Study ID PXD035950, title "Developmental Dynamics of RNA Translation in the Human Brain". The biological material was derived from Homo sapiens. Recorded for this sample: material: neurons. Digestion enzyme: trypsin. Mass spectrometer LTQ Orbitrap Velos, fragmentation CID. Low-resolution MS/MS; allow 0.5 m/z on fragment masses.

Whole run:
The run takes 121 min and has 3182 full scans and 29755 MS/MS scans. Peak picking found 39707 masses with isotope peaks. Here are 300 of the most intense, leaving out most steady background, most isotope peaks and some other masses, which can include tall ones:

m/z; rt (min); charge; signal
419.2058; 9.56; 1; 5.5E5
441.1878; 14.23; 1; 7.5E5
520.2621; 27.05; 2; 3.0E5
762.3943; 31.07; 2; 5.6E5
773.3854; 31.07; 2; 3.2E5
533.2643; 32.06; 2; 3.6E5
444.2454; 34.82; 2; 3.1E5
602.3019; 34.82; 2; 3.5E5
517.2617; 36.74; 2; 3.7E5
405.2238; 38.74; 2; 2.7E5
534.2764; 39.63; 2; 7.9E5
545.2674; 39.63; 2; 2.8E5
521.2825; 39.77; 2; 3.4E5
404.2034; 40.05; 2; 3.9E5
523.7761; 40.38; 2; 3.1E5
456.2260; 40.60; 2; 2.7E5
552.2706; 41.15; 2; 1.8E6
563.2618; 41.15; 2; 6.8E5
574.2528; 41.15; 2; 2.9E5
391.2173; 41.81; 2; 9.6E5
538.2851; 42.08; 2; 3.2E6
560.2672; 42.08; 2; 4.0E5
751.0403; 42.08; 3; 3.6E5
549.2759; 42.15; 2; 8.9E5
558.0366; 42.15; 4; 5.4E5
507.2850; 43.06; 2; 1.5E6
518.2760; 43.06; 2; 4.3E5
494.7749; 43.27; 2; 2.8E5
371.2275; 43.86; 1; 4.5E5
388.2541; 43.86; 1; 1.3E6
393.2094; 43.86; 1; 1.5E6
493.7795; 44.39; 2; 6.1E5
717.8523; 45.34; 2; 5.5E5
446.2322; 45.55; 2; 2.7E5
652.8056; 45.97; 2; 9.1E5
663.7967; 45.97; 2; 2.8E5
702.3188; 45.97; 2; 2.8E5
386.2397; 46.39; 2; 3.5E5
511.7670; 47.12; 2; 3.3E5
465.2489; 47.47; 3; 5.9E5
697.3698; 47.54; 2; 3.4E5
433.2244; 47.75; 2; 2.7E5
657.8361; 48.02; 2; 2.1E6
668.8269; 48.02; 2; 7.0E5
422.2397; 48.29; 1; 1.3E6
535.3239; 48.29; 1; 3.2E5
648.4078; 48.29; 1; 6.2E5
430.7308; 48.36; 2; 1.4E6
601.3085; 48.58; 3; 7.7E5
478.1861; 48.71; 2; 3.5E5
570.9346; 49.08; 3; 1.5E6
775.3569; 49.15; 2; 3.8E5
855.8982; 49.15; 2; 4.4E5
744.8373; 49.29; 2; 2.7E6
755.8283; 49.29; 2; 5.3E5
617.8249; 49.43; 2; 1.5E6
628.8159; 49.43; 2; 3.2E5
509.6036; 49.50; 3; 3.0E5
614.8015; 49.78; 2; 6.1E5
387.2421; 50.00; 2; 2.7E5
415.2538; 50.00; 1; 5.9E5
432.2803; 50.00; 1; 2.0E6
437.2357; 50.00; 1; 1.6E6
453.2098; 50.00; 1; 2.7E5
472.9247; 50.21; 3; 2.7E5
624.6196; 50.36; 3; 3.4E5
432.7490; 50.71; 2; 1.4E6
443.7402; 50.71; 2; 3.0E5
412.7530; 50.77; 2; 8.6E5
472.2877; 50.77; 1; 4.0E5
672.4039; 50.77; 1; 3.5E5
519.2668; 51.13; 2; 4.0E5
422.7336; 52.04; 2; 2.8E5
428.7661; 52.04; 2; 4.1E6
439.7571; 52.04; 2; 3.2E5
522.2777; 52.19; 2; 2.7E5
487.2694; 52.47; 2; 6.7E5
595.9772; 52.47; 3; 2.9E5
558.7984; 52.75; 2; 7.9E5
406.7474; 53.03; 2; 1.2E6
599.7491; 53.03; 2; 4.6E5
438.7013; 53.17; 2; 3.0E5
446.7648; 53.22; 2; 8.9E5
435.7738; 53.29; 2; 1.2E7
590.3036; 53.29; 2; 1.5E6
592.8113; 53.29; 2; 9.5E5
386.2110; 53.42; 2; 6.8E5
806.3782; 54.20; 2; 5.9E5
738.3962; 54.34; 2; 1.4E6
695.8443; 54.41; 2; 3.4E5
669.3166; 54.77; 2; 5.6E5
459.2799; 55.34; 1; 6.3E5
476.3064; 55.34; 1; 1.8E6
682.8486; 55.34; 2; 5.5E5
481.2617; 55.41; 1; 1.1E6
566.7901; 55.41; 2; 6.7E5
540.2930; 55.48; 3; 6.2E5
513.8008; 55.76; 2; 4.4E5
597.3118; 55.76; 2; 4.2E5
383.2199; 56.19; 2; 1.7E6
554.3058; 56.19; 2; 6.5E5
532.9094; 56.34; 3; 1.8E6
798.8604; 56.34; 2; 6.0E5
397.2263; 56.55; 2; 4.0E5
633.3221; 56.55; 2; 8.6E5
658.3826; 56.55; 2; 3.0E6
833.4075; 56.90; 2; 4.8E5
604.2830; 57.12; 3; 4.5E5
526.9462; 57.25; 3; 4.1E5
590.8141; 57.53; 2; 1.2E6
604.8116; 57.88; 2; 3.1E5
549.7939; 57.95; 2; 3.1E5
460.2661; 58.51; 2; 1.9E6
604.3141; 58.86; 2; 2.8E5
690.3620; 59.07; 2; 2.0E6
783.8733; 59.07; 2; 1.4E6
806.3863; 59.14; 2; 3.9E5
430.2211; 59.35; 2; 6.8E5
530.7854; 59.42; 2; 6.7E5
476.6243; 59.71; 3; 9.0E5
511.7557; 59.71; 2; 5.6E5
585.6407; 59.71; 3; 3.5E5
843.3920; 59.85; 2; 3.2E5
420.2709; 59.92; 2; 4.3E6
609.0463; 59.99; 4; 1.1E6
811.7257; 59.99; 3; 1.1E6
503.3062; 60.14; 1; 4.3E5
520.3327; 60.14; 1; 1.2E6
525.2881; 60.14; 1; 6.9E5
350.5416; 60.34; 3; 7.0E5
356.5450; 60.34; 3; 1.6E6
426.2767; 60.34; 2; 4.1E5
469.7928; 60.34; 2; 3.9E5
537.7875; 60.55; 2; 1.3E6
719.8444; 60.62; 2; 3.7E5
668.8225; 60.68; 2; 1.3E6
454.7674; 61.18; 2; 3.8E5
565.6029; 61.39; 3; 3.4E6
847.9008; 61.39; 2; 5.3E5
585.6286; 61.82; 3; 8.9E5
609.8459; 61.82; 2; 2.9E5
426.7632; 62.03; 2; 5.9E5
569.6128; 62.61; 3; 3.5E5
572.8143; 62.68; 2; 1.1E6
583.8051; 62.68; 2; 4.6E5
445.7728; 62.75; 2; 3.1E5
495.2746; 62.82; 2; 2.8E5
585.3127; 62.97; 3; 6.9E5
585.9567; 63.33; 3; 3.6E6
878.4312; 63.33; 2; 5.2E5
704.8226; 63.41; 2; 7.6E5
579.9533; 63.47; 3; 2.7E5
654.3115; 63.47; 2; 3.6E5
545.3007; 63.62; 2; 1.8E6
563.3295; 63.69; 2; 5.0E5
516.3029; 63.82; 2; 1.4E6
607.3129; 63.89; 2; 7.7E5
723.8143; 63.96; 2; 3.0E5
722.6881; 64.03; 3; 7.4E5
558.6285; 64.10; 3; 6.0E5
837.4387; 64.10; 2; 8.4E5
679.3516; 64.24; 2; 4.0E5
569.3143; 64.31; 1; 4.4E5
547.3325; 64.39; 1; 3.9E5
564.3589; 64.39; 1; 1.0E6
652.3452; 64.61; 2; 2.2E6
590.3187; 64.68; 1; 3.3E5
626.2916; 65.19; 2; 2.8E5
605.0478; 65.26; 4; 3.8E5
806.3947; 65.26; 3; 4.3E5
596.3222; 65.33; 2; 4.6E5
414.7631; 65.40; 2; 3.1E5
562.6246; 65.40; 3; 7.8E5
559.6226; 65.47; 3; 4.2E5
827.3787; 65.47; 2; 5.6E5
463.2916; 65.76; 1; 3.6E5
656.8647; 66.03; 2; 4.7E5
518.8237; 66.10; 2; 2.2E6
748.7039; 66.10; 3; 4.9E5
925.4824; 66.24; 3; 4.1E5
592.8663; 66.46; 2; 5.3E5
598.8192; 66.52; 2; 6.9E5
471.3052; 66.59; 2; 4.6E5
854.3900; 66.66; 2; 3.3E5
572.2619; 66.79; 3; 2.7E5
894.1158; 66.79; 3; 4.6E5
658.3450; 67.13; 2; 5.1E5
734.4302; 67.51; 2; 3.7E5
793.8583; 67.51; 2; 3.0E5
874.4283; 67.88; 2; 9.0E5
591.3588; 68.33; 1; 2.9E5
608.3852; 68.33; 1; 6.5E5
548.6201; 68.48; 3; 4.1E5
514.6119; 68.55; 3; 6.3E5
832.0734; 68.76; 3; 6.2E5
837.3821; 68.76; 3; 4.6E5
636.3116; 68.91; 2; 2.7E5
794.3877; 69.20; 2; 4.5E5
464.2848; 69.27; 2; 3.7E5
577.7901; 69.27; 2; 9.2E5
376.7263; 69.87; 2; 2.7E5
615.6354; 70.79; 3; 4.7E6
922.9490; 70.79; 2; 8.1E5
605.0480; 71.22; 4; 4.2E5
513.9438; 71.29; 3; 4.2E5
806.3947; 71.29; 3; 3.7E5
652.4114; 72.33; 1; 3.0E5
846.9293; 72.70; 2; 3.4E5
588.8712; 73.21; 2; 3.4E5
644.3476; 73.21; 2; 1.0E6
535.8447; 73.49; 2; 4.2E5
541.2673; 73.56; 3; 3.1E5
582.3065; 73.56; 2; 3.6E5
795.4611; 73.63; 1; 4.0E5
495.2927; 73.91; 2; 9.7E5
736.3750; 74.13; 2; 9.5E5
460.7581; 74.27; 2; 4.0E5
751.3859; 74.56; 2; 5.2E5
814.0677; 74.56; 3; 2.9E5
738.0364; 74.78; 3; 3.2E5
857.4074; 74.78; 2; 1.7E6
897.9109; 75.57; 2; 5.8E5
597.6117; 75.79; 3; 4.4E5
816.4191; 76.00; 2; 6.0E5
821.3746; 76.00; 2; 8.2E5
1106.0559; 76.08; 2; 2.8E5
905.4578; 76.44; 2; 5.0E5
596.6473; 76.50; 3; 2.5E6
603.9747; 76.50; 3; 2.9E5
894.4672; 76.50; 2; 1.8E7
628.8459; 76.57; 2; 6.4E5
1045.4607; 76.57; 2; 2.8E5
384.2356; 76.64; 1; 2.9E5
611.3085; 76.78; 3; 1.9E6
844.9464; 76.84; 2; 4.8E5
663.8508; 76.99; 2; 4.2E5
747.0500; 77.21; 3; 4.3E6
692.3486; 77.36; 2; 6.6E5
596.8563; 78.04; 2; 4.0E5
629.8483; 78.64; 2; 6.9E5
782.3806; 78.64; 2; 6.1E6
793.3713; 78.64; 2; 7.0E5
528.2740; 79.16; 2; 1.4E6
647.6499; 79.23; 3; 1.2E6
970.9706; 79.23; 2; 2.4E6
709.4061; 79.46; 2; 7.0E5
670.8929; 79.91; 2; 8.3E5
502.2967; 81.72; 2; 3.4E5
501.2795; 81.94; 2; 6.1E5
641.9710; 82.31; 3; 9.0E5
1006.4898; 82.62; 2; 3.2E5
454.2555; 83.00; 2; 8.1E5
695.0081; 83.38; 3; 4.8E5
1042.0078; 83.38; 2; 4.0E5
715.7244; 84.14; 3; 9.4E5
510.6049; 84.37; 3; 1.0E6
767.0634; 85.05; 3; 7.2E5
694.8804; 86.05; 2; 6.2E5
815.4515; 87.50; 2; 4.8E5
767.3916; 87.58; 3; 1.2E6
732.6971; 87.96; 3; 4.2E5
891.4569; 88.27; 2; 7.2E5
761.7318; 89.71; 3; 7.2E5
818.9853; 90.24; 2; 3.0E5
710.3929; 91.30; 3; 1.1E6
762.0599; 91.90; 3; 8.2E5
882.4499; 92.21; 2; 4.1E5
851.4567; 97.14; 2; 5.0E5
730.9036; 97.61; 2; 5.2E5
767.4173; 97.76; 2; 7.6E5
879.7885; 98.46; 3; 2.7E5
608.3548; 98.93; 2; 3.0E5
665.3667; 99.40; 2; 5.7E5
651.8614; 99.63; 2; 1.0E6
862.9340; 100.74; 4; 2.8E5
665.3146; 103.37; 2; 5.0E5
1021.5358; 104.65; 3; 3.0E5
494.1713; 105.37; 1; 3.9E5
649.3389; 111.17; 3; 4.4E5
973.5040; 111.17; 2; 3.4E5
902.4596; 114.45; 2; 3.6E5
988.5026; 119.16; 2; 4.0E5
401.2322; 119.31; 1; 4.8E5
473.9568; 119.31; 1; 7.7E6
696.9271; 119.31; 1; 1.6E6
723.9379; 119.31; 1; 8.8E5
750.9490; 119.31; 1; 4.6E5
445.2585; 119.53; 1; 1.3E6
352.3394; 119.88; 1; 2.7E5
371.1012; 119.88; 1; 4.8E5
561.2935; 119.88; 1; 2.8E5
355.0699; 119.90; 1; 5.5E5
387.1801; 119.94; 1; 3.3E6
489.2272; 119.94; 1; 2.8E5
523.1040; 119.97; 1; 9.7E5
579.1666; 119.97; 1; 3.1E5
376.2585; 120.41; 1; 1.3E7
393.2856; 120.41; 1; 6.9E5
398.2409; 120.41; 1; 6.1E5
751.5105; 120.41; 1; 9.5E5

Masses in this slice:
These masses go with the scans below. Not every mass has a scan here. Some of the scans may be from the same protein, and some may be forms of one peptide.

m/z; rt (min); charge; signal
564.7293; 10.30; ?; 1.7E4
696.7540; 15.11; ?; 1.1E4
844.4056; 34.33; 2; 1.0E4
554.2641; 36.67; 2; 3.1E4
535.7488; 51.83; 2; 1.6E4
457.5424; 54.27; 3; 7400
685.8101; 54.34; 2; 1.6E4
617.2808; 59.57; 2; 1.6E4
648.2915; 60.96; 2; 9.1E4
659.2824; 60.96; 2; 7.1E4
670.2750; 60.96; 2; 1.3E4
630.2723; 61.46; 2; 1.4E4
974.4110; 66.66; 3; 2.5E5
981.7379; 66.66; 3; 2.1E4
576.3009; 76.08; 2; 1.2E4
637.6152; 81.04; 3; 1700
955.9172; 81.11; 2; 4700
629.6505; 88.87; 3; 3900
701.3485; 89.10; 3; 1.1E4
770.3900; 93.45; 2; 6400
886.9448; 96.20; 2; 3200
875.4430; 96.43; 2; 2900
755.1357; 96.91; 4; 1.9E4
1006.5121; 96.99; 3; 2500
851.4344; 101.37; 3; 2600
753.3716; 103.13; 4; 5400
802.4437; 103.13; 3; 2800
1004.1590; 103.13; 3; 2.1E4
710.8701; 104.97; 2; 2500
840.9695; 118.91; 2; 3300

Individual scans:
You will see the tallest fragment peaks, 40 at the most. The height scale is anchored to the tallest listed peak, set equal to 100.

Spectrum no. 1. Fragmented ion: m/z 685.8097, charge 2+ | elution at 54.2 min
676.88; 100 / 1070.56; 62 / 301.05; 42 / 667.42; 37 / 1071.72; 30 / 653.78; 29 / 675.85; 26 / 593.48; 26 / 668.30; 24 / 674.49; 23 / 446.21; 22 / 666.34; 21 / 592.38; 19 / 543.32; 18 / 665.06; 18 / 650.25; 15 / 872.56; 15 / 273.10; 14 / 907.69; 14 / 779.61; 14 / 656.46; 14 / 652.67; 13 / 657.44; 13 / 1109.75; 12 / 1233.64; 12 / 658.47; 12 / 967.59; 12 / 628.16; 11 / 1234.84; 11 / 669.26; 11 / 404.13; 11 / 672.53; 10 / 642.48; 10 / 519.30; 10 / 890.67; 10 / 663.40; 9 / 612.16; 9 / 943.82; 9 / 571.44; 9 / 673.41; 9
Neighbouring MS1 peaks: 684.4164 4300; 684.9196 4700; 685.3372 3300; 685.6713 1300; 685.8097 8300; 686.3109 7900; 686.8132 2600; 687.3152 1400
ID: HYYQLFDNDR
Assignment confidence: high
Protein: Nuclear transport factor 2 (NUTF2, P61970)
Assignments:
y3 404.13
y4 519.30
y5 666.34
y6 779.61
y7 907.69
y8 1070.56
y9 1233.64
b2 301.05
b4 592.38
b7 967.59
b3-H2O 446.21
a2 or y2-NH3 273.10
precursor-H2O²⁺ 676.88
y8 iso1 1071.72

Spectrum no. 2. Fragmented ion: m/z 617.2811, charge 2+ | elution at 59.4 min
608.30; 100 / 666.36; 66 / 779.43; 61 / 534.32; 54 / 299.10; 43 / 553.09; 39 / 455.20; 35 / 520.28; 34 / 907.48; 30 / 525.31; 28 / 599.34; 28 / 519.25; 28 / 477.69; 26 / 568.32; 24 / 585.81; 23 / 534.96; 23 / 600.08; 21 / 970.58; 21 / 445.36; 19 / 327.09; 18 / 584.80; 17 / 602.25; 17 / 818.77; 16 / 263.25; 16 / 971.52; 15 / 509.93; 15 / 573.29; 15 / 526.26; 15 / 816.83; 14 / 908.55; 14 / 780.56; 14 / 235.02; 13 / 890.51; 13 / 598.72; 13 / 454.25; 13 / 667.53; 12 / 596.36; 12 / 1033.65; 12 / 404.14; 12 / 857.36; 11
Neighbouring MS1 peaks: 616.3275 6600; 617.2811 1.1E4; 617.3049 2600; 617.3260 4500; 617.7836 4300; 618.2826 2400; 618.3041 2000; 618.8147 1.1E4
Relative to scan 1, this peptide measures about 137.06 Da lighter. Recurring here: that scan's y3, y4, y5, y6 and y7. Moved by the same mass: scan 1's b4 to 455.20 (b3 here).
ID: YYQLFDNDR
Assignment confidence: high
Protein: Nuclear transport factor 2 (NUTF2, P61970)
Assignments:
y3 404.14
y4 519.25
y5 666.36
y6 779.43
y7 907.48
y7²⁺ 454.25
b2 327.09
b3 455.20
b4 568.32
a2 299.10
precursor-H2O²⁺ 608.30
y5 iso1 667.53
y6 iso1 780.56
y7 iso1 908.55

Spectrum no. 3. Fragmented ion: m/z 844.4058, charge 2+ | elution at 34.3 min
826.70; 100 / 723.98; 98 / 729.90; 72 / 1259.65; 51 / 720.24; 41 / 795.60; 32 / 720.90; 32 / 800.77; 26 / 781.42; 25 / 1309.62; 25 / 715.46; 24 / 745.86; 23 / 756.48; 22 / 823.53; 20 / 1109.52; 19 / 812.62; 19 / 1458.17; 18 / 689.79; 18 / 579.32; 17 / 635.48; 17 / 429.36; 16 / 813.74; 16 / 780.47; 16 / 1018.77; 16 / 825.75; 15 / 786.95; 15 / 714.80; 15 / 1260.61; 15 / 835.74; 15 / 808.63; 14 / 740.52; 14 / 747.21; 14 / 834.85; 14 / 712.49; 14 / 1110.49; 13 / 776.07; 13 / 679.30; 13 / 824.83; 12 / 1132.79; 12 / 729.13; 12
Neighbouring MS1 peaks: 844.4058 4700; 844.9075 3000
ID: IQHSITAQDHQPTPD
Assignment confidence: medium
Protein: Nuclear transport factor 2 (NUTF2, P61970), if the peptide is right
Assignments:
y4 429.36
y10 1109.52
y12 1309.62
y13²⁺ 723.98
b5 579.32
b11 1259.65
precursor-H2O²⁺ 835.74
y10 iso1 1110.49
b11 iso1 1260.61

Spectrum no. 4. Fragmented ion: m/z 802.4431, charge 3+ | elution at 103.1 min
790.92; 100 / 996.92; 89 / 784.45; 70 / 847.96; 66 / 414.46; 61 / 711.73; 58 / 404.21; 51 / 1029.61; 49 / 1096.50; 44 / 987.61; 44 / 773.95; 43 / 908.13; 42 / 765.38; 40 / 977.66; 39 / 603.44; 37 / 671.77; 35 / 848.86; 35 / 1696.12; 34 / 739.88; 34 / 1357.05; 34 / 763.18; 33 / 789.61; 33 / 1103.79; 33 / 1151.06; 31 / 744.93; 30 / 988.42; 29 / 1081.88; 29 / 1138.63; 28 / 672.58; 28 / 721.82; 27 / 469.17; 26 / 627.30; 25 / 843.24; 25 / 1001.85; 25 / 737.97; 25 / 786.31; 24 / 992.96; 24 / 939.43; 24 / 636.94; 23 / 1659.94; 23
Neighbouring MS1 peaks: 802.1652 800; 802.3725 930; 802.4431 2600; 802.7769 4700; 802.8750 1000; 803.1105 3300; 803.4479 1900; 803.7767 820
ID: QILLGPN(deam)TGLSGGM(ox)PGALPSLPGKI
Assignment confidence: very low
Other contenders: Q(deam)ILLGPNTGLSGGM(ox)PGALPSLPGKI (very low)
Protein: Mitochondrial import receptor subunit TOM22 homolog (TOMM22, Q9NS69), if the peptide is right
Assignments, assuming the first:
y4 414.46
y7 711.73
y17²⁺ 784.45
b14 1357.05
b18²⁺ 847.96
b21²⁺ 996.92

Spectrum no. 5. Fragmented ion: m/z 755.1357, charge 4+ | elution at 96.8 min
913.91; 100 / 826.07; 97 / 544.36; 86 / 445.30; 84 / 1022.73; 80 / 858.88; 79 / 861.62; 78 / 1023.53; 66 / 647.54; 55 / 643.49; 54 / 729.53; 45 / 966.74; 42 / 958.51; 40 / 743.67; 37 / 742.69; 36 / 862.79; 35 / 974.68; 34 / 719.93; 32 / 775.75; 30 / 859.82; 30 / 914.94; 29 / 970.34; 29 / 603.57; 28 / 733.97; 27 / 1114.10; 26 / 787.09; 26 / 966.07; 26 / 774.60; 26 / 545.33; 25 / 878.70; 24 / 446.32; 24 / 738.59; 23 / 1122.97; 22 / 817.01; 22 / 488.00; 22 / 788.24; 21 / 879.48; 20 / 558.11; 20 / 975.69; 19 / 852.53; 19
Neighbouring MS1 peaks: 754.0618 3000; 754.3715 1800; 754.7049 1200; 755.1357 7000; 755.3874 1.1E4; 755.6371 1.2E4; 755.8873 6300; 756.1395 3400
ID: IQHSITAQDHQPTPDSC(pam)IISMVVGQLK
Assignment confidence: fairly high
Protein: Nuclear transport factor 2 (NUTF2, P61970)
Assignments:
y4 445.30
y5 544.36
y6 643.49
y7 774.60
y8 861.62
y9 974.68
y9²⁺ 488.00
b13²⁺ 729.53
b17²⁺ 966.07
b18²⁺ 1022.73
b19³⁺ 719.93
b20²⁺ 1122.97
y4 iso1 446.32
y5 iso1 545.33
y8 iso1 862.79
y9 iso1 975.69

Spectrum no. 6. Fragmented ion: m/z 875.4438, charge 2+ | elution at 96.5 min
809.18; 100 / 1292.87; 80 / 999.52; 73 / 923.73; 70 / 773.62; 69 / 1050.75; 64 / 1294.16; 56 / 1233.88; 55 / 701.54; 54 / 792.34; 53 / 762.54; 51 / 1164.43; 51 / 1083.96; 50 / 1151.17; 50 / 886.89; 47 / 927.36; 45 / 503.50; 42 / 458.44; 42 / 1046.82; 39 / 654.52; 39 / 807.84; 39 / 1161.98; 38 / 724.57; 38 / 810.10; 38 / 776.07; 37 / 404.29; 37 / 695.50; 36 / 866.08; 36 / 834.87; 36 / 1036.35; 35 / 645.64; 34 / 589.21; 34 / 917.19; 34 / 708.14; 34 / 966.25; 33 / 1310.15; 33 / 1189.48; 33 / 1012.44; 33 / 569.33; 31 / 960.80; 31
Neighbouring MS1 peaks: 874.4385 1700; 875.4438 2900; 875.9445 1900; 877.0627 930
ID: TNEIQDYLQQLTGAR
Assignment confidence: high
Protein: Glutaredoxin-1 (GLRX, P35754)
Assignments:
y4 404.29
y6 645.64
y7 773.62
y8 886.89
y11 1292.87
b4 458.44
b6 701.54
b10 1233.88

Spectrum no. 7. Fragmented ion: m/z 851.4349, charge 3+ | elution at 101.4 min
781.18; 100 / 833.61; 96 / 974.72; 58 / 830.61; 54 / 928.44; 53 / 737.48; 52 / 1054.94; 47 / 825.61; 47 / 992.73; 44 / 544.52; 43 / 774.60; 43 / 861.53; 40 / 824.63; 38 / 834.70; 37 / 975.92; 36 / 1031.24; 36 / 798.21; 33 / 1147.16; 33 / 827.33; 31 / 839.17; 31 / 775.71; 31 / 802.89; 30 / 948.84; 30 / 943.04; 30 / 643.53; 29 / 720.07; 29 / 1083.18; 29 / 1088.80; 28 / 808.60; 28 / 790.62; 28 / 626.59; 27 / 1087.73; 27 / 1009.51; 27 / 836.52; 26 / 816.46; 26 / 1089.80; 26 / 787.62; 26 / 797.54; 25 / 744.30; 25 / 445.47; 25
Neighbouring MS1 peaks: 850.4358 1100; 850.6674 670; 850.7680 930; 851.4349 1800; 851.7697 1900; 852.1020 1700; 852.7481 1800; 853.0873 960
Against scan 5, this peptide measures about 465.23 Da lighter. The peaks in common include that scan's y4, y5, y6, y7, y8 and y9.
ID: ITAQDHQPTPDSC(pam)IISMVVGQLK
Assignment confidence: high
Protein: Nuclear transport factor 2 (NUTF2, P61970)
Assignments:
y4 445.47
y5 544.52
y6 643.53
y7 774.60
y8 861.53
y9 974.72
y10 1087.73
y14²⁺ 781.18
b9 992.73
b19²⁺ 1054.94
b20²⁺ 1083.18
b21²⁺ 1147.16
y6-NH3 626.59
y9 iso1 975.92

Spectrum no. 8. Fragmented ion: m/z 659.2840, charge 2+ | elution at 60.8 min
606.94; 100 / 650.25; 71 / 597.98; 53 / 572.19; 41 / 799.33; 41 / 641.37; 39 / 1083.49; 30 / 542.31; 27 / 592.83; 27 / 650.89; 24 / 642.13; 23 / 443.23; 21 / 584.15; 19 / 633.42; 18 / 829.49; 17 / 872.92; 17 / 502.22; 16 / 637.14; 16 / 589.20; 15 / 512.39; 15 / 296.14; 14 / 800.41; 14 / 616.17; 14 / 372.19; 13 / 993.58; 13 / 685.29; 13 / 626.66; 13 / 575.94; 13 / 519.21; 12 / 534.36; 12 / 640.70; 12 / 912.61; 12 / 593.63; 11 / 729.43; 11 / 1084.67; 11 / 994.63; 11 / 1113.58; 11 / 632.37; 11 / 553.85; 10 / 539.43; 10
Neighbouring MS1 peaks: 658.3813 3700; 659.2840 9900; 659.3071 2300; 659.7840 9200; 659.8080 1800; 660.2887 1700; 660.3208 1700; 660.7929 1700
ID: FGSNINLEADES, carrying a sodium ion in place of a proton (+21.982 Da) at an undetermined site
Assignment confidence: fairly high
Protein: Prefoldin subunit 4 (PFDN4, Q9NQP4)
Assignments:
y3 372.19
y4 443.23
y5 572.19
y6 685.29
y7 799.33
y10 1113.58
b5 519.21
b6 633.42
b10 1083.49
b5-NH3 502.22
b7-NH3 729.43
precursor-H2O²⁺ 650.25
y7 iso1 800.41
b10 iso1 1084.67

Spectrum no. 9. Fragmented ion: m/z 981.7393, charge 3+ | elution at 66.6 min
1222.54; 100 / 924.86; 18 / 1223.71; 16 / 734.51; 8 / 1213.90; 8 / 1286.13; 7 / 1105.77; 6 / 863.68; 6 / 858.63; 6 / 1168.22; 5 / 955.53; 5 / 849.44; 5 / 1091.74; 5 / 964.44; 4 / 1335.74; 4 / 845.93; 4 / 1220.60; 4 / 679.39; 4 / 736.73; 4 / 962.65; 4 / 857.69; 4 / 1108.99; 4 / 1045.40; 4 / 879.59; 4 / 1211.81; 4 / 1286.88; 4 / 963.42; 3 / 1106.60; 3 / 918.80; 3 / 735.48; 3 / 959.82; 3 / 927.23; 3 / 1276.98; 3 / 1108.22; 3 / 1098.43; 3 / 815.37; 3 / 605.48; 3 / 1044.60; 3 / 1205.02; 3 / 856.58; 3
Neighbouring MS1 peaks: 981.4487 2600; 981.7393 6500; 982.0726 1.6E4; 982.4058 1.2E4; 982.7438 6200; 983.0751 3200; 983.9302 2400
ID: GDAEKPEEELEEDDDEELDETLSER with a sodium ion in place of a proton (+21.982 Da); the site is not settled
Assignment confidence: fairly high
Protein: Mitochondrial import receptor subunit TOM22 homolog (TOMM22, Q9NS69)
Assignments:
y5 605.48
y6 734.51
y7 849.44
y8 962.65
y9 1091.74
y17²⁺ 1044.60
y21²⁺ 1286.13
y23³⁺ 924.86
b8 856.58
b19²⁺ 1105.77
y6 iso1 735.48

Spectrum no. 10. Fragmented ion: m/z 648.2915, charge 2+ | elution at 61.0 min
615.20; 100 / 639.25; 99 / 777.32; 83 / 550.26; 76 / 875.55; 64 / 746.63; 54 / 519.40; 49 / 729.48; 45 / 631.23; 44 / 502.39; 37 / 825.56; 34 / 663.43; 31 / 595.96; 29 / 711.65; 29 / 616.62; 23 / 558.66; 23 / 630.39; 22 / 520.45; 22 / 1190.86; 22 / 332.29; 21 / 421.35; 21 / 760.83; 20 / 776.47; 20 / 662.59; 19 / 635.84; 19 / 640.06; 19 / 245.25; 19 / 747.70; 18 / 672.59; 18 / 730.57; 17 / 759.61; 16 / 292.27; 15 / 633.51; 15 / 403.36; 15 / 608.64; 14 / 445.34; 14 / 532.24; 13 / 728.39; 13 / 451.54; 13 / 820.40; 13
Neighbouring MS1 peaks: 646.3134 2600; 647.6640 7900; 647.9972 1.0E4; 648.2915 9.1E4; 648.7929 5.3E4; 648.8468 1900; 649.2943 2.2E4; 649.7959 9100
Compared with scan 8, the neutral mass is about 21.98 Da lighter. Recurring here: that scan's b5 and b6. Moved by the same mass: scan 8's y4 to 421.35, y5 to 550.26, y6 to 663.43, y7 to 777.32.
ID: FGSNINLEADES
Assignment confidence: high
Protein: Prefoldin subunit 4 (PFDN4, Q9NQP4)
Assignments:
y4 421.35
y5 550.26
y6 663.43
y7 777.32
b3 292.27
b5 519.40
b6 633.51
b7 746.63
b8 875.55
b11 1190.86
y3-H2O 332.29
y4-H2O 403.36
y5-H2O 532.24
b5-NH3 502.39
b7-H2O 728.39
b7-NH3 729.48
precursor-H2O²⁺ 639.25
b5 iso1 520.45
b7-NH3 iso1 730.57
b7 iso1 747.70

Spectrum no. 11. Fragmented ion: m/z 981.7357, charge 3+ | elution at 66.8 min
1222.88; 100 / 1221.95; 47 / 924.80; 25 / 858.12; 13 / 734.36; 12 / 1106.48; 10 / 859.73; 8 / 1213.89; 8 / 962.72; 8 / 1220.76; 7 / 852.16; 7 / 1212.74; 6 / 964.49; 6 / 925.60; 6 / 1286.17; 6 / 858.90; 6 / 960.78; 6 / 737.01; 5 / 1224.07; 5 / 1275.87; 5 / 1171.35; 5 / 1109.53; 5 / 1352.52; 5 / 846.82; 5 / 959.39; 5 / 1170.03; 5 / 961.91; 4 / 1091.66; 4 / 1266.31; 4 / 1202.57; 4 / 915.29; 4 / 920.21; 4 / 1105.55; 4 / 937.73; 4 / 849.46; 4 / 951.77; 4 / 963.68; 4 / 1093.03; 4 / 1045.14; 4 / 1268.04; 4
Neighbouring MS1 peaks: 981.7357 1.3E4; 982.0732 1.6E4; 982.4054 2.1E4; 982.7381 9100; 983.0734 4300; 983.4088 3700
ID: GDAEKPEEELEEDDDEELDETLSER, carrying a sodium ion in place of a proton (+21.982 Da) at an undetermined site
Assignment confidence: low
Protein: Mitochondrial import receptor subunit TOM22 homolog (TOMM22, Q9NS69), if the peptide is right
Assignments:
y6 734.36
y7 849.46
y8 962.72
y9 1091.66
y20²⁺ 1221.95
y21²⁺ 1286.17
y21³⁺ 858.12
y23³⁺ 924.80
b19²⁺ 1105.55
y8 iso1 963.68

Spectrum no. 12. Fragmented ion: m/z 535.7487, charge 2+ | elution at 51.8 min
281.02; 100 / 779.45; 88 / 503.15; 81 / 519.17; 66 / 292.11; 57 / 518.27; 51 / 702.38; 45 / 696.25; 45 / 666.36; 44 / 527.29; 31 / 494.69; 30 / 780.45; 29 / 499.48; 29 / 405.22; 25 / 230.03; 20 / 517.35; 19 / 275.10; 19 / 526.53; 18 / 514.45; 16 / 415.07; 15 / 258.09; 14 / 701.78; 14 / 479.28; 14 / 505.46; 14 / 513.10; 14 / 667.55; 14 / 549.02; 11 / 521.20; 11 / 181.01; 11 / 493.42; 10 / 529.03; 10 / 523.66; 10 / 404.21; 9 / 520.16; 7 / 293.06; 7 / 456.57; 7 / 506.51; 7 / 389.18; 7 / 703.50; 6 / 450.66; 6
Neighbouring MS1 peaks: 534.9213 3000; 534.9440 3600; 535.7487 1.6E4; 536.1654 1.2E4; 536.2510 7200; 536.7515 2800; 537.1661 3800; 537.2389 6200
Against scan 2, the neutral mass is about 163.06 Da lighter. Shared peaks include that scan's y3, y4, y5 and y6. Moved by the same mass: that scan's b3 to 292.11 (b2 here), b4 to 405.22 (b3 here).
ID: YQLFDNDR
Assignment confidence: high
Protein: Nuclear transport factor 2 (NUTF2, P61970)
Assignments:
y3 404.21
y4 519.17
y5 666.36
y6 779.45
b2 292.11
b3 405.22
b2-NH3 275.10
y4 iso1 520.16
y5 iso1 667.55
y6 iso1 780.45

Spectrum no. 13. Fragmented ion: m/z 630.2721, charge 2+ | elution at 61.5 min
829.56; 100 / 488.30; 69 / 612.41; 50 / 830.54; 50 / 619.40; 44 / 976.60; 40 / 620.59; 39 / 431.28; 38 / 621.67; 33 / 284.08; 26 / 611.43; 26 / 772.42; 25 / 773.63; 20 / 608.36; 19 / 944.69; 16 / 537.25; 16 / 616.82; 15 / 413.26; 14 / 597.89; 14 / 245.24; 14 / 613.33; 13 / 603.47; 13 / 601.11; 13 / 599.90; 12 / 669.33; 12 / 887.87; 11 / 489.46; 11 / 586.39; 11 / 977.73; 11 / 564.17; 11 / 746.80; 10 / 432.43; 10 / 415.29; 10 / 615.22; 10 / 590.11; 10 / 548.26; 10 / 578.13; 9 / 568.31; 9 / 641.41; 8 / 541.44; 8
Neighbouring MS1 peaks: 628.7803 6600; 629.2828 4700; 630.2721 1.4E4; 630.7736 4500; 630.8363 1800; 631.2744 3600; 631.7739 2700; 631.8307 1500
ID: ADEDPIMGFHQ
Assignment confidence: high
Protein: Nuclear transport factor 2 (NUTF2, P61970)
Assignments:
y2 284.08
y4 488.30
y5 619.40
y7 829.56
y7²⁺ 415.29
y8 944.69
b6 641.41
b7 772.42
b9 976.60
b4-H2O or y3-H2O 413.26
b4 or y3 431.28
y4 iso1 489.46
y7 iso1 830.54
b9 iso1 977.73

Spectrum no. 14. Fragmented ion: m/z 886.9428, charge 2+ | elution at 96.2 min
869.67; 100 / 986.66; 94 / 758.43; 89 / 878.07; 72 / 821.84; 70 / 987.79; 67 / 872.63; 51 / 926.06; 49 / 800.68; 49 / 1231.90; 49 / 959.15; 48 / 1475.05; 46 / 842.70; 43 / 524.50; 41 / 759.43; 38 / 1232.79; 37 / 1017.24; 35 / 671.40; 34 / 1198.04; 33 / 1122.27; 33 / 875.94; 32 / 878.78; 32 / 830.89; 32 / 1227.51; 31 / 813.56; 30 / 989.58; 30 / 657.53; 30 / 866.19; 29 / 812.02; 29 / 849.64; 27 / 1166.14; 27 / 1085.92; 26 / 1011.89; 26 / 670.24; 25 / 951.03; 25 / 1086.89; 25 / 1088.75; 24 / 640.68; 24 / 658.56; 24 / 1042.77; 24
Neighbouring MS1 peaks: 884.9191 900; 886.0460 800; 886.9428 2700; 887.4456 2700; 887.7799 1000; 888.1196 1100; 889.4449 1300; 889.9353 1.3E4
ID: QGLLEFVDITATNHTN
Assignment confidence: medium
Protein: Glutaredoxin-1 (GLRX, P35754), if the peptide is right
Assignments:
y6 657.53
y7 758.43
y9 986.66
y10 1085.92
y11 1232.79
y13 1475.05
b5-NH3 524.50
a10 1088.75
precursor-H2O²⁺ 878.07
y7 iso1 759.43
y9 iso1 987.79

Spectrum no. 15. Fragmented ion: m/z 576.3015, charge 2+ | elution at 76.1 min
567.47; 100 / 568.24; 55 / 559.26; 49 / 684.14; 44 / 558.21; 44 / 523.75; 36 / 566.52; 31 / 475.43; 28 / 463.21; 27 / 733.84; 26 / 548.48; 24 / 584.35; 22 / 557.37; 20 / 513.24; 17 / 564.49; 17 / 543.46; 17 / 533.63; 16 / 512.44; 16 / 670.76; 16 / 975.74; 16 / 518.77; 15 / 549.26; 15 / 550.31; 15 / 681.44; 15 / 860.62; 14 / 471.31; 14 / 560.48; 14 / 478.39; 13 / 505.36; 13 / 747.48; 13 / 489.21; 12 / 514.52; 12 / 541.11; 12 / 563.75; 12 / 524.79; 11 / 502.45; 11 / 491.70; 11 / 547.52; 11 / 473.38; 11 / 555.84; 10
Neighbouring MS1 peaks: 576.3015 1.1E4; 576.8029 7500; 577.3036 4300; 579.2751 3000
ID: TQLGAIYIDAS
Assignment confidence: high
Protein: Nuclear transport factor 2 (NUTF2, P61970)
Assignments:
y6 681.44
b5 471.31
b6 584.35
b7 747.48
b8 860.62
b9 975.74
precursor-H2O²⁺ 567.47

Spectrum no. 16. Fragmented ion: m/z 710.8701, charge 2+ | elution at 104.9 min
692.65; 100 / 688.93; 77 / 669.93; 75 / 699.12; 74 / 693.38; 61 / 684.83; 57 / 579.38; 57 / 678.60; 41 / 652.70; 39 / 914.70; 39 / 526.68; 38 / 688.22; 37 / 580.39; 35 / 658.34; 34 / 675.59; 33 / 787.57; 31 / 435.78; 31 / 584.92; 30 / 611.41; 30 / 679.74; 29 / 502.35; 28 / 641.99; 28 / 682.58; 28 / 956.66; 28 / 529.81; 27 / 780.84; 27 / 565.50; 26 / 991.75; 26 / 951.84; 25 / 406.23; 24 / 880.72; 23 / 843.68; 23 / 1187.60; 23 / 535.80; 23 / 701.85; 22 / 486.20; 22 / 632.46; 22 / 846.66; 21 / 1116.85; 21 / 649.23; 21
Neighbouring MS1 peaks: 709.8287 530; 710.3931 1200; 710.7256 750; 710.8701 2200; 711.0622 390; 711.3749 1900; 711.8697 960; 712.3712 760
ID: QGLLEFVDITATN
Assignment confidence: high
Protein: Glutaredoxin-1 (GLRX, P35754)
Assignments:
y4 406.23
b6 688.22
b7 787.57
b11 1187.60
y5-NH3 502.35
precursor-H2O²⁺ 701.85

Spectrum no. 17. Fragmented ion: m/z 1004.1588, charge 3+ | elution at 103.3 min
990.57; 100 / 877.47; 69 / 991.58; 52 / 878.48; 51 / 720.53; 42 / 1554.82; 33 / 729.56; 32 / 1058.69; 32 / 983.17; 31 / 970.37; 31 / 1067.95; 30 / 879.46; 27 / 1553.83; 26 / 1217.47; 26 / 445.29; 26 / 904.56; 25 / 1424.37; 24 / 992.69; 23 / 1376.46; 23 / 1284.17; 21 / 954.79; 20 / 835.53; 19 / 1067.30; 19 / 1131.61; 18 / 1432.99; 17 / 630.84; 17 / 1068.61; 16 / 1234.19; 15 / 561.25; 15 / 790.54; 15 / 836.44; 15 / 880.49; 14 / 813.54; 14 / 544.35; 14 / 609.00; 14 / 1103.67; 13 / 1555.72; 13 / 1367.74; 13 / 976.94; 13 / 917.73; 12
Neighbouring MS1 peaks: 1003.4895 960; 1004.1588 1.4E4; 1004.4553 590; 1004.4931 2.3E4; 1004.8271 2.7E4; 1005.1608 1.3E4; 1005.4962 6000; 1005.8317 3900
Compared with scan 5, the neutral mass is about 7.06 Da lighter. Recurring here: scan 5's b13²⁺, y4 and y5.
ID: IQHSITAQDHQPTPDSC(triox)IISM(ox)VVGQLK
Assignment confidence: fairly high
Protein: Nuclear transport factor 2 (NUTF2, P61970)
Assignments:
y4 445.29
y5 544.35
y7 790.54
y8 877.47
y9 990.57
y10 1103.67
y14 1553.83
b10 1131.61
b13²⁺ 729.56
b14 1554.82
b15²⁺ 835.53
b19²⁺ 1067.95
b22²⁺ 1234.19
b26²⁺ 1432.99
b5-H2O 561.25
b19-H2O²⁺ 1058.69
b25³⁺ or y25-H2O³⁺ 917.73
b25²⁺ or y25-H2O²⁺ 1376.46
y9 iso1 991.58
b14 iso1 1555.72

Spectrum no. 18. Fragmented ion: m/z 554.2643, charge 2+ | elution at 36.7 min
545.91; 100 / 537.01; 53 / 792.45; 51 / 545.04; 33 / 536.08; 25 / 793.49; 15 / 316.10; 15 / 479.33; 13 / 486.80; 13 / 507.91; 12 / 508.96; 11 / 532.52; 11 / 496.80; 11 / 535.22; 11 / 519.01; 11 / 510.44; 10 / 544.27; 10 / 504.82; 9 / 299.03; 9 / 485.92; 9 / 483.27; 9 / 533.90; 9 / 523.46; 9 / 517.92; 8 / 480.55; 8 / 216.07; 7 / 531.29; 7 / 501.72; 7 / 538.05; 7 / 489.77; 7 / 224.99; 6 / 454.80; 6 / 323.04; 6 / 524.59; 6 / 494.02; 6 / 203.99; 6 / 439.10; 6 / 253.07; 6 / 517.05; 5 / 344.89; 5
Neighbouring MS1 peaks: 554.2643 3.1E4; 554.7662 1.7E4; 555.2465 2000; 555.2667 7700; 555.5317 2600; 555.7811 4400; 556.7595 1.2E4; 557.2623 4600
ID: WEGQQFQGK
Assignment confidence: very low
Protein: Nuclear transport factor 2 (NUTF2, P61970), if the peptide is right
Assignments:
y2 203.99
y4 479.33
y7 792.45
b2 316.10
b4-H2O 483.27
precursor-H2O²⁺ 545.04
y7 iso1 793.49

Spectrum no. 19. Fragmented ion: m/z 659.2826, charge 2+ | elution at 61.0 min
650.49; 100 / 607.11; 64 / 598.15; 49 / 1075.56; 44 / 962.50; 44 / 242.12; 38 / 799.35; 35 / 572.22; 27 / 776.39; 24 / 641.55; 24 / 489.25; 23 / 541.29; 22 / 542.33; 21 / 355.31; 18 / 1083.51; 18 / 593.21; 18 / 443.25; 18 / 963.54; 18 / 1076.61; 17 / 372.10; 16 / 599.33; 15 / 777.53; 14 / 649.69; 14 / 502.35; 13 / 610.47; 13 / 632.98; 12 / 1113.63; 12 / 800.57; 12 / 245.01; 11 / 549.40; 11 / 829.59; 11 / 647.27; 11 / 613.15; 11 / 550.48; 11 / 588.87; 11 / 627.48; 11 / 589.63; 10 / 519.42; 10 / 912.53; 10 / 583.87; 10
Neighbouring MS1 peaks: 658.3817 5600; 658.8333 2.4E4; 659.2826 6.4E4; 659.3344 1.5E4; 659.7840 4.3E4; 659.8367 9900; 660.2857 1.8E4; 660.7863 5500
Same precursor as scan 8 and at about the same time. Shared peaks include that scan's b5, b10, y3, y4, y5, y7 and y10.
ID: FGSNINLEADES, carrying a sodium ion in place of a proton (+21.982 Da) at an undetermined site
Assignment confidence: fairly high
Protein: Prefoldin subunit 4 (PFDN4, Q9NQP4)
Assignments:
y3 372.10
y4 443.25
y5 572.22
y7 799.35
y8 912.53
y10 1113.63
b5 519.42
b10 1083.51
b5-NH3 502.35
precursor-H2O²⁺ 650.49

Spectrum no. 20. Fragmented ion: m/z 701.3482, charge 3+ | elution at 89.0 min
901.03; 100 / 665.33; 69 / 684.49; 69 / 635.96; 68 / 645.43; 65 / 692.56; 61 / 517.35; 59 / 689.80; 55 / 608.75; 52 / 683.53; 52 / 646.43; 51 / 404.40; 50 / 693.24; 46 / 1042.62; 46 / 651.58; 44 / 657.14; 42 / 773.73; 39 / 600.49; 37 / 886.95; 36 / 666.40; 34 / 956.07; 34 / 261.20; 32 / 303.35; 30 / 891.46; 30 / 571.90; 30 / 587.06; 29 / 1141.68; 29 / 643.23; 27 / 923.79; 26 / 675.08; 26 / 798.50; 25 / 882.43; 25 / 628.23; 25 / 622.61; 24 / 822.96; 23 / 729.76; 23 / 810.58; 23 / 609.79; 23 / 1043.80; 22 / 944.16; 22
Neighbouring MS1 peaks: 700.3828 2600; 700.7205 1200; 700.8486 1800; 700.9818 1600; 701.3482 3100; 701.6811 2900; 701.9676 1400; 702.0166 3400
Compared with scan 6, this peptide measures about 352.15 Da heavier. Recurring here: scan 6's y4, y6, y7 and y8. Shifted by that mass: that scan's b4 to 810.58 (b7 here).
ID: TNHTNEIQDYLQQLTGAR
Assignment confidence: fairly high
Protein: Glutaredoxin-1 (GLRX, P35754)
Assignments:
y3 303.35
y4 404.40
y5 517.35
y6 645.43
y7 773.73
y8 886.95
y16²⁺ 944.16
b7 810.58
b10²⁺ 608.75
b11²⁺ 665.33
b12²⁺ 729.76

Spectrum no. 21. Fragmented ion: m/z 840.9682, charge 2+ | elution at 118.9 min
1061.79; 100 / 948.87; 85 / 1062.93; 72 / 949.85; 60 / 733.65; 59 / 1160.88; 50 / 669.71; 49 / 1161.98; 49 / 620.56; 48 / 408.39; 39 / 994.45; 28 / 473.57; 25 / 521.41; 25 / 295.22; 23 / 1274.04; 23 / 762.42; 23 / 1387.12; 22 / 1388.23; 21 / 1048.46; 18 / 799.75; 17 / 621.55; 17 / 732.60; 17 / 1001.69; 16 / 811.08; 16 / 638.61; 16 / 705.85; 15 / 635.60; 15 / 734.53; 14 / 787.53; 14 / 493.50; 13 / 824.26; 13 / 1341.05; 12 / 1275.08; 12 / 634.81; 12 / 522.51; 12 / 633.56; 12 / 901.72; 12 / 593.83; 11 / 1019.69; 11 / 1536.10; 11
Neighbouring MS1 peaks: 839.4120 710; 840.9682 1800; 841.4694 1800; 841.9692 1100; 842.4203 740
ID: FM(ox)ILVLPVVFETEK
Assignment confidence: medium
Protein: Mitochondrial import receptor subunit TOM22 homolog (TOMM22, Q9NS69), if the peptide is right
Assignments:
y8 948.87
y9 1061.79
y10 1160.88
y11 1274.04
y12 1387.12
b2 295.22
b3 408.39
b4 521.41
b5 620.56
b6 733.65
a4 493.50
a8 901.72
b5 iso1 621.55
y8 iso1 949.85
y9 iso1 1062.93
y11 iso1 1275.08
y12 iso1 1388.23

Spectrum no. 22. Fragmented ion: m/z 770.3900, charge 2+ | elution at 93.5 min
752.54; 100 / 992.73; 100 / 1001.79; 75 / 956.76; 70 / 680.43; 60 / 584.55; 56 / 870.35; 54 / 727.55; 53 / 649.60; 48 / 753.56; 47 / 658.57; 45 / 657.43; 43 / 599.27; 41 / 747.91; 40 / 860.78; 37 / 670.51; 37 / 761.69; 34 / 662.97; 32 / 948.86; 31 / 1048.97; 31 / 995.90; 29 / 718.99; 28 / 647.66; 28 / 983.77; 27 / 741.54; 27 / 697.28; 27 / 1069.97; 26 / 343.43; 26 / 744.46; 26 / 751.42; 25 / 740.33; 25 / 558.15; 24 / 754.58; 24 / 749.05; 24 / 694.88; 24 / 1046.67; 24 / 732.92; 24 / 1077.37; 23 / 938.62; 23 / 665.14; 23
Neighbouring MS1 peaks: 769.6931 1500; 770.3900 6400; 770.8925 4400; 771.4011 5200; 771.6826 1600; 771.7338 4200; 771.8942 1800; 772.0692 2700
ID: TQLGAIYIDASC(pam)LT
Assignment confidence: very low
Protein: Nuclear transport factor 2 (NUTF2, P61970), if the peptide is right
Assignments:
y6 680.43
y8 956.76
y9 1069.97
b3 343.43
b6 584.55
b8 860.78
b10 1046.67
y8-H2O 938.62
precursor-H2O²⁺ 761.69

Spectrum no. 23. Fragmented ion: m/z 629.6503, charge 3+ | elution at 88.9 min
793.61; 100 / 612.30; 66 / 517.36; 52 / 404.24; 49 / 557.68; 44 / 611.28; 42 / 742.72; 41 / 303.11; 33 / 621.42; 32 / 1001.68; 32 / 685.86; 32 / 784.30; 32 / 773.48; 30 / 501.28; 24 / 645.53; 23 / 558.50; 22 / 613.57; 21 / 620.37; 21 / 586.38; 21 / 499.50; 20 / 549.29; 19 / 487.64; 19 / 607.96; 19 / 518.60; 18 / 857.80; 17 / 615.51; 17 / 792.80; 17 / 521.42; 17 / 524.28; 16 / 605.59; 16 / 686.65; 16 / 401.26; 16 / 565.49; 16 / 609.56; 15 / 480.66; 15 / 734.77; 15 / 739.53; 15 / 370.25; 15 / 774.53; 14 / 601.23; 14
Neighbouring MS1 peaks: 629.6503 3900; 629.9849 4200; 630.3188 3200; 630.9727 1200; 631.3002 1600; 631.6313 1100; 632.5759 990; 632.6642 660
Against scan 6, this peptide measures about 137.06 Da heavier. The peaks in common include that scan's y4, y6 and y7.
ID: HTNEIQDYLQQLTGAR
Assignment confidence: fairly high
Protein: Glutaredoxin-1 (GLRX, P35754)
Assignments:
y3 303.11
y4 404.24
y5 517.36
y6 645.53
y7 773.48
b8 1001.68
b8²⁺ 501.28
b9²⁺ 557.68
b11²⁺ 685.86
b12²⁺ 742.72
b13²⁺ 792.80
y7 iso1 774.53

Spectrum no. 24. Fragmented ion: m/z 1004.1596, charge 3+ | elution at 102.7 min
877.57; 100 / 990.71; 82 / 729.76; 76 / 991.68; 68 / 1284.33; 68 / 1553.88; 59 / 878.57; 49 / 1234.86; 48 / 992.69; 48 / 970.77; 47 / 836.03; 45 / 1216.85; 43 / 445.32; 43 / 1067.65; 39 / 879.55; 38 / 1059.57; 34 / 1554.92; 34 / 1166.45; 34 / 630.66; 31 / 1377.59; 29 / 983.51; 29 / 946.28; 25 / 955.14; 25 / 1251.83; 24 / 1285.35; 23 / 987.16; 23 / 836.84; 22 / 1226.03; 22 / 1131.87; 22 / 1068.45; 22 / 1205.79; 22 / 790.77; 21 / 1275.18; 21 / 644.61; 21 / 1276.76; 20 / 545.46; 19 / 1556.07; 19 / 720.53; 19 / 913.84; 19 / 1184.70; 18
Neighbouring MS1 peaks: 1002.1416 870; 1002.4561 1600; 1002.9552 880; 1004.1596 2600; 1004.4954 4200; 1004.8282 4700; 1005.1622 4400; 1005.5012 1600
The same precursor as scan 17. Shared peaks include scan 17's b13²⁺, b19²⁺, y4, y8, y9 and y14.
ID: IQHSITAQDHQPTPDSC(triox)IISM(ox)VVGQLK
Assignment confidence: fairly high
Protein: Nuclear transport factor 2 (NUTF2, P61970)
Assignments:
y4 445.32
y8 877.57
y9 990.71
y14 1553.88
y21²⁺ 1166.45
y22²⁺ 1216.85
b11²⁺ 630.66
b13²⁺ 729.76
b19²⁺ 1067.65
b21²⁺ 1184.70
y8 iso1 878.57
y14 iso1 1554.92

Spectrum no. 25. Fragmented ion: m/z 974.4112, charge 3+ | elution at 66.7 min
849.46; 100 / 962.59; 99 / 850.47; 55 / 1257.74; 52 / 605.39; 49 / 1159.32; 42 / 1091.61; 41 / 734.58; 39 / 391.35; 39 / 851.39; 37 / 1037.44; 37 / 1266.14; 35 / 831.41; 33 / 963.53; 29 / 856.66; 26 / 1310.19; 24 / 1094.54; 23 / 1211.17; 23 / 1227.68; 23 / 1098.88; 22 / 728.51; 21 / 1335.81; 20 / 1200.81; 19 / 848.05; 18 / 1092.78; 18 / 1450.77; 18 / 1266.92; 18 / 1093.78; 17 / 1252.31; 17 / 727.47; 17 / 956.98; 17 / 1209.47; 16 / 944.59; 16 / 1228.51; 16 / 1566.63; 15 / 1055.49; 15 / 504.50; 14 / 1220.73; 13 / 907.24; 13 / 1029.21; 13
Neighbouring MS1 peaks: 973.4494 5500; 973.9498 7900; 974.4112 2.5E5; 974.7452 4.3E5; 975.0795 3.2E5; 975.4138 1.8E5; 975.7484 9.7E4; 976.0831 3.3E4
Against scan 9, the neutral mass is about 21.98 Da lighter. The peaks in common include scan 9's b8, y5, y6, y7, y8 and y9. Shifted by that mass, divided by the ion's charge: scan 9's b19²⁺ to 1094.54.
ID: GDAEKPEEELEEDDDEELDETLSER
Assignment confidence: high
Protein: Mitochondrial import receptor subunit TOM22 homolog (TOMM22, Q9NS69)
Assignments:
y3 391.35
y4 504.50
y5 605.39
y6 734.58
y7 849.46
y8 962.59
y9 1091.61
y10 1220.73
y11 1335.81
y12 1450.77
y14²⁺ 848.05
y20²⁺ 1211.17
b7 727.47
b8 856.66
b11 1227.68
b19²⁺ 1094.54
b20²⁺ 1159.32
b22²⁺ 1266.14
y8-H2O 944.59
b16-H2O²⁺ 907.24
b21-H2O²⁺ 1200.81
b21²⁺ or b11-H2O 1209.47
y7 iso1 850.47
y8 iso1 963.53
y9 iso1 1092.78
b11 iso1 1228.51

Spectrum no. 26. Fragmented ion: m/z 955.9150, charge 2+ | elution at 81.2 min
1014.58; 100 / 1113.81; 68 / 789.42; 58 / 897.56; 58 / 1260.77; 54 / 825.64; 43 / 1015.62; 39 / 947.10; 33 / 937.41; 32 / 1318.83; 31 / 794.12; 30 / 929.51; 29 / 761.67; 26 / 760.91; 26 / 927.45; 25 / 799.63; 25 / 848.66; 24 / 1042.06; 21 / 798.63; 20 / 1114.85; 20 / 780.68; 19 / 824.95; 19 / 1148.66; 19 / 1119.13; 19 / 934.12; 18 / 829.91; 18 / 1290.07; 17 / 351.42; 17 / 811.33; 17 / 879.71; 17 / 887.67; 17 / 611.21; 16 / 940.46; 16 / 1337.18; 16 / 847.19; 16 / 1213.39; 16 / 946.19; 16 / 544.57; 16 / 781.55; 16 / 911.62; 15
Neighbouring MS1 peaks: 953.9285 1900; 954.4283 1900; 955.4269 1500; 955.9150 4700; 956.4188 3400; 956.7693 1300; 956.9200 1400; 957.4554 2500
ID: DFAGPYFVSEDNM(ox)AFGK
Assignment confidence: high
Protein: Transmembrane protein 222 (TMEM222, Q9H0R3)
Assignments:
y3 351.42
y8 927.45
y9 1014.58
y10 1113.81
y11 1260.77
y14²⁺ 789.42
y15²⁺ 824.95
b8 897.56
b8-H2O 879.71
y7 or b7 798.63
precursor-H2O²⁺ 947.10
y9 iso1 1015.62
y10 iso1 1114.85

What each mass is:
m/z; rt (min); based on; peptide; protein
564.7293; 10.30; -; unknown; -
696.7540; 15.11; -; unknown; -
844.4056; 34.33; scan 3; IQHSITAQDHQPTPD (uncertain); NUTF2, if the peptide is right
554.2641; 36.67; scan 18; WEGQQFQGK (only a guess); NUTF2, if the peptide is right
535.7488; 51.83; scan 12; YQLFDNDR; NUTF2
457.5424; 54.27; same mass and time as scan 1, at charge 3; HYYQLFDNDR; NUTF2
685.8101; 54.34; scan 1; HYYQLFDNDR; NUTF2
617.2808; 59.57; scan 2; YYQLFDNDR; NUTF2
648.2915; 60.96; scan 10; FGSNINLEADES; PFDN4
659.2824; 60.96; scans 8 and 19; FGSNINLEADES, carrying a sodium ion in place of a proton (+21.982 Da) at an undetermined site; PFDN4
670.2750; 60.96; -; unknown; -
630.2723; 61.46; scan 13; ADEDPIMGFHQ; NUTF2
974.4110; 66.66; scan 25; GDAEKPEEELEEDDDEELDETLSER; TOMM22
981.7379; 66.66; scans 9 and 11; GDAEKPEEELEEDDDEELDETLSER, carrying a sodium ion in place of a proton (+21.982 Da) at an undetermined site; TOMM22
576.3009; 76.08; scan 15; TQLGAIYIDAS; NUTF2
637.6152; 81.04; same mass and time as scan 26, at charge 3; DFAGPYFVSEDNM(ox)AFGK; TMEM222
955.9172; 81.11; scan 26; DFAGPYFVSEDNM(ox)AFGK; TMEM222
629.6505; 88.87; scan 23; HTNEIQDYLQQLTGAR; GLRX
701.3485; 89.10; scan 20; TNHTNEIQDYLQQLTGAR; GLRX
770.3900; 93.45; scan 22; TQLGAIYIDASC(pam)LT (only a guess); NUTF2, if the peptide is right
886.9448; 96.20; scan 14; QGLLEFVDITATNHTN (uncertain); GLRX, if the peptide is right
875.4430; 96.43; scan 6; TNEIQDYLQQLTGAR; GLRX
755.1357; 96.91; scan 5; IQHSITAQDHQPTPDSC(pam)IISMVVGQLK; NUTF2
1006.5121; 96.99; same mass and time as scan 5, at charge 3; IQHSITAQDHQPTPDSC(pam)IISMVVGQLK; NUTF2
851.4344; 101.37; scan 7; ITAQDHQPTPDSC(pam)IISMVVGQLK; NUTF2
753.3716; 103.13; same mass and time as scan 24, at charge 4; IQHSITAQDHQPTPDSC(triox)IISM(ox)VVGQLK; NUTF2
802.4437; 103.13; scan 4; QILLGPN(deam)TGLSGGM(ox)PGALPSLPGKI (only a guess); TOMM22, if the peptide is right
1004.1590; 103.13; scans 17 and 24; IQHSITAQDHQPTPDSC(triox)IISM(ox)VVGQLK; NUTF2
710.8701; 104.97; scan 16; QGLLEFVDITATN; GLRX
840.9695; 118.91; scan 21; FM(ox)ILVLPVVFETEK (uncertain); TOMM22, if the peptide is right

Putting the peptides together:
- Scans 1, 2, 5, 7, 12, 13, 15, 17 and 24: 7 peptides of Nuclear transport factor 2 (NUTF2, P61970). These scans cover residues 17-37 and 64-101 of its 127 residues. Scans 3, 18 and 22 may belong here too.
- Scans 6, 16, 20 and 23: 4 peptides of Glutaredoxin-1 (GLRX, P35754). These scans cover residues 40-68 of its 106 residues. Scan 14 may belong here too.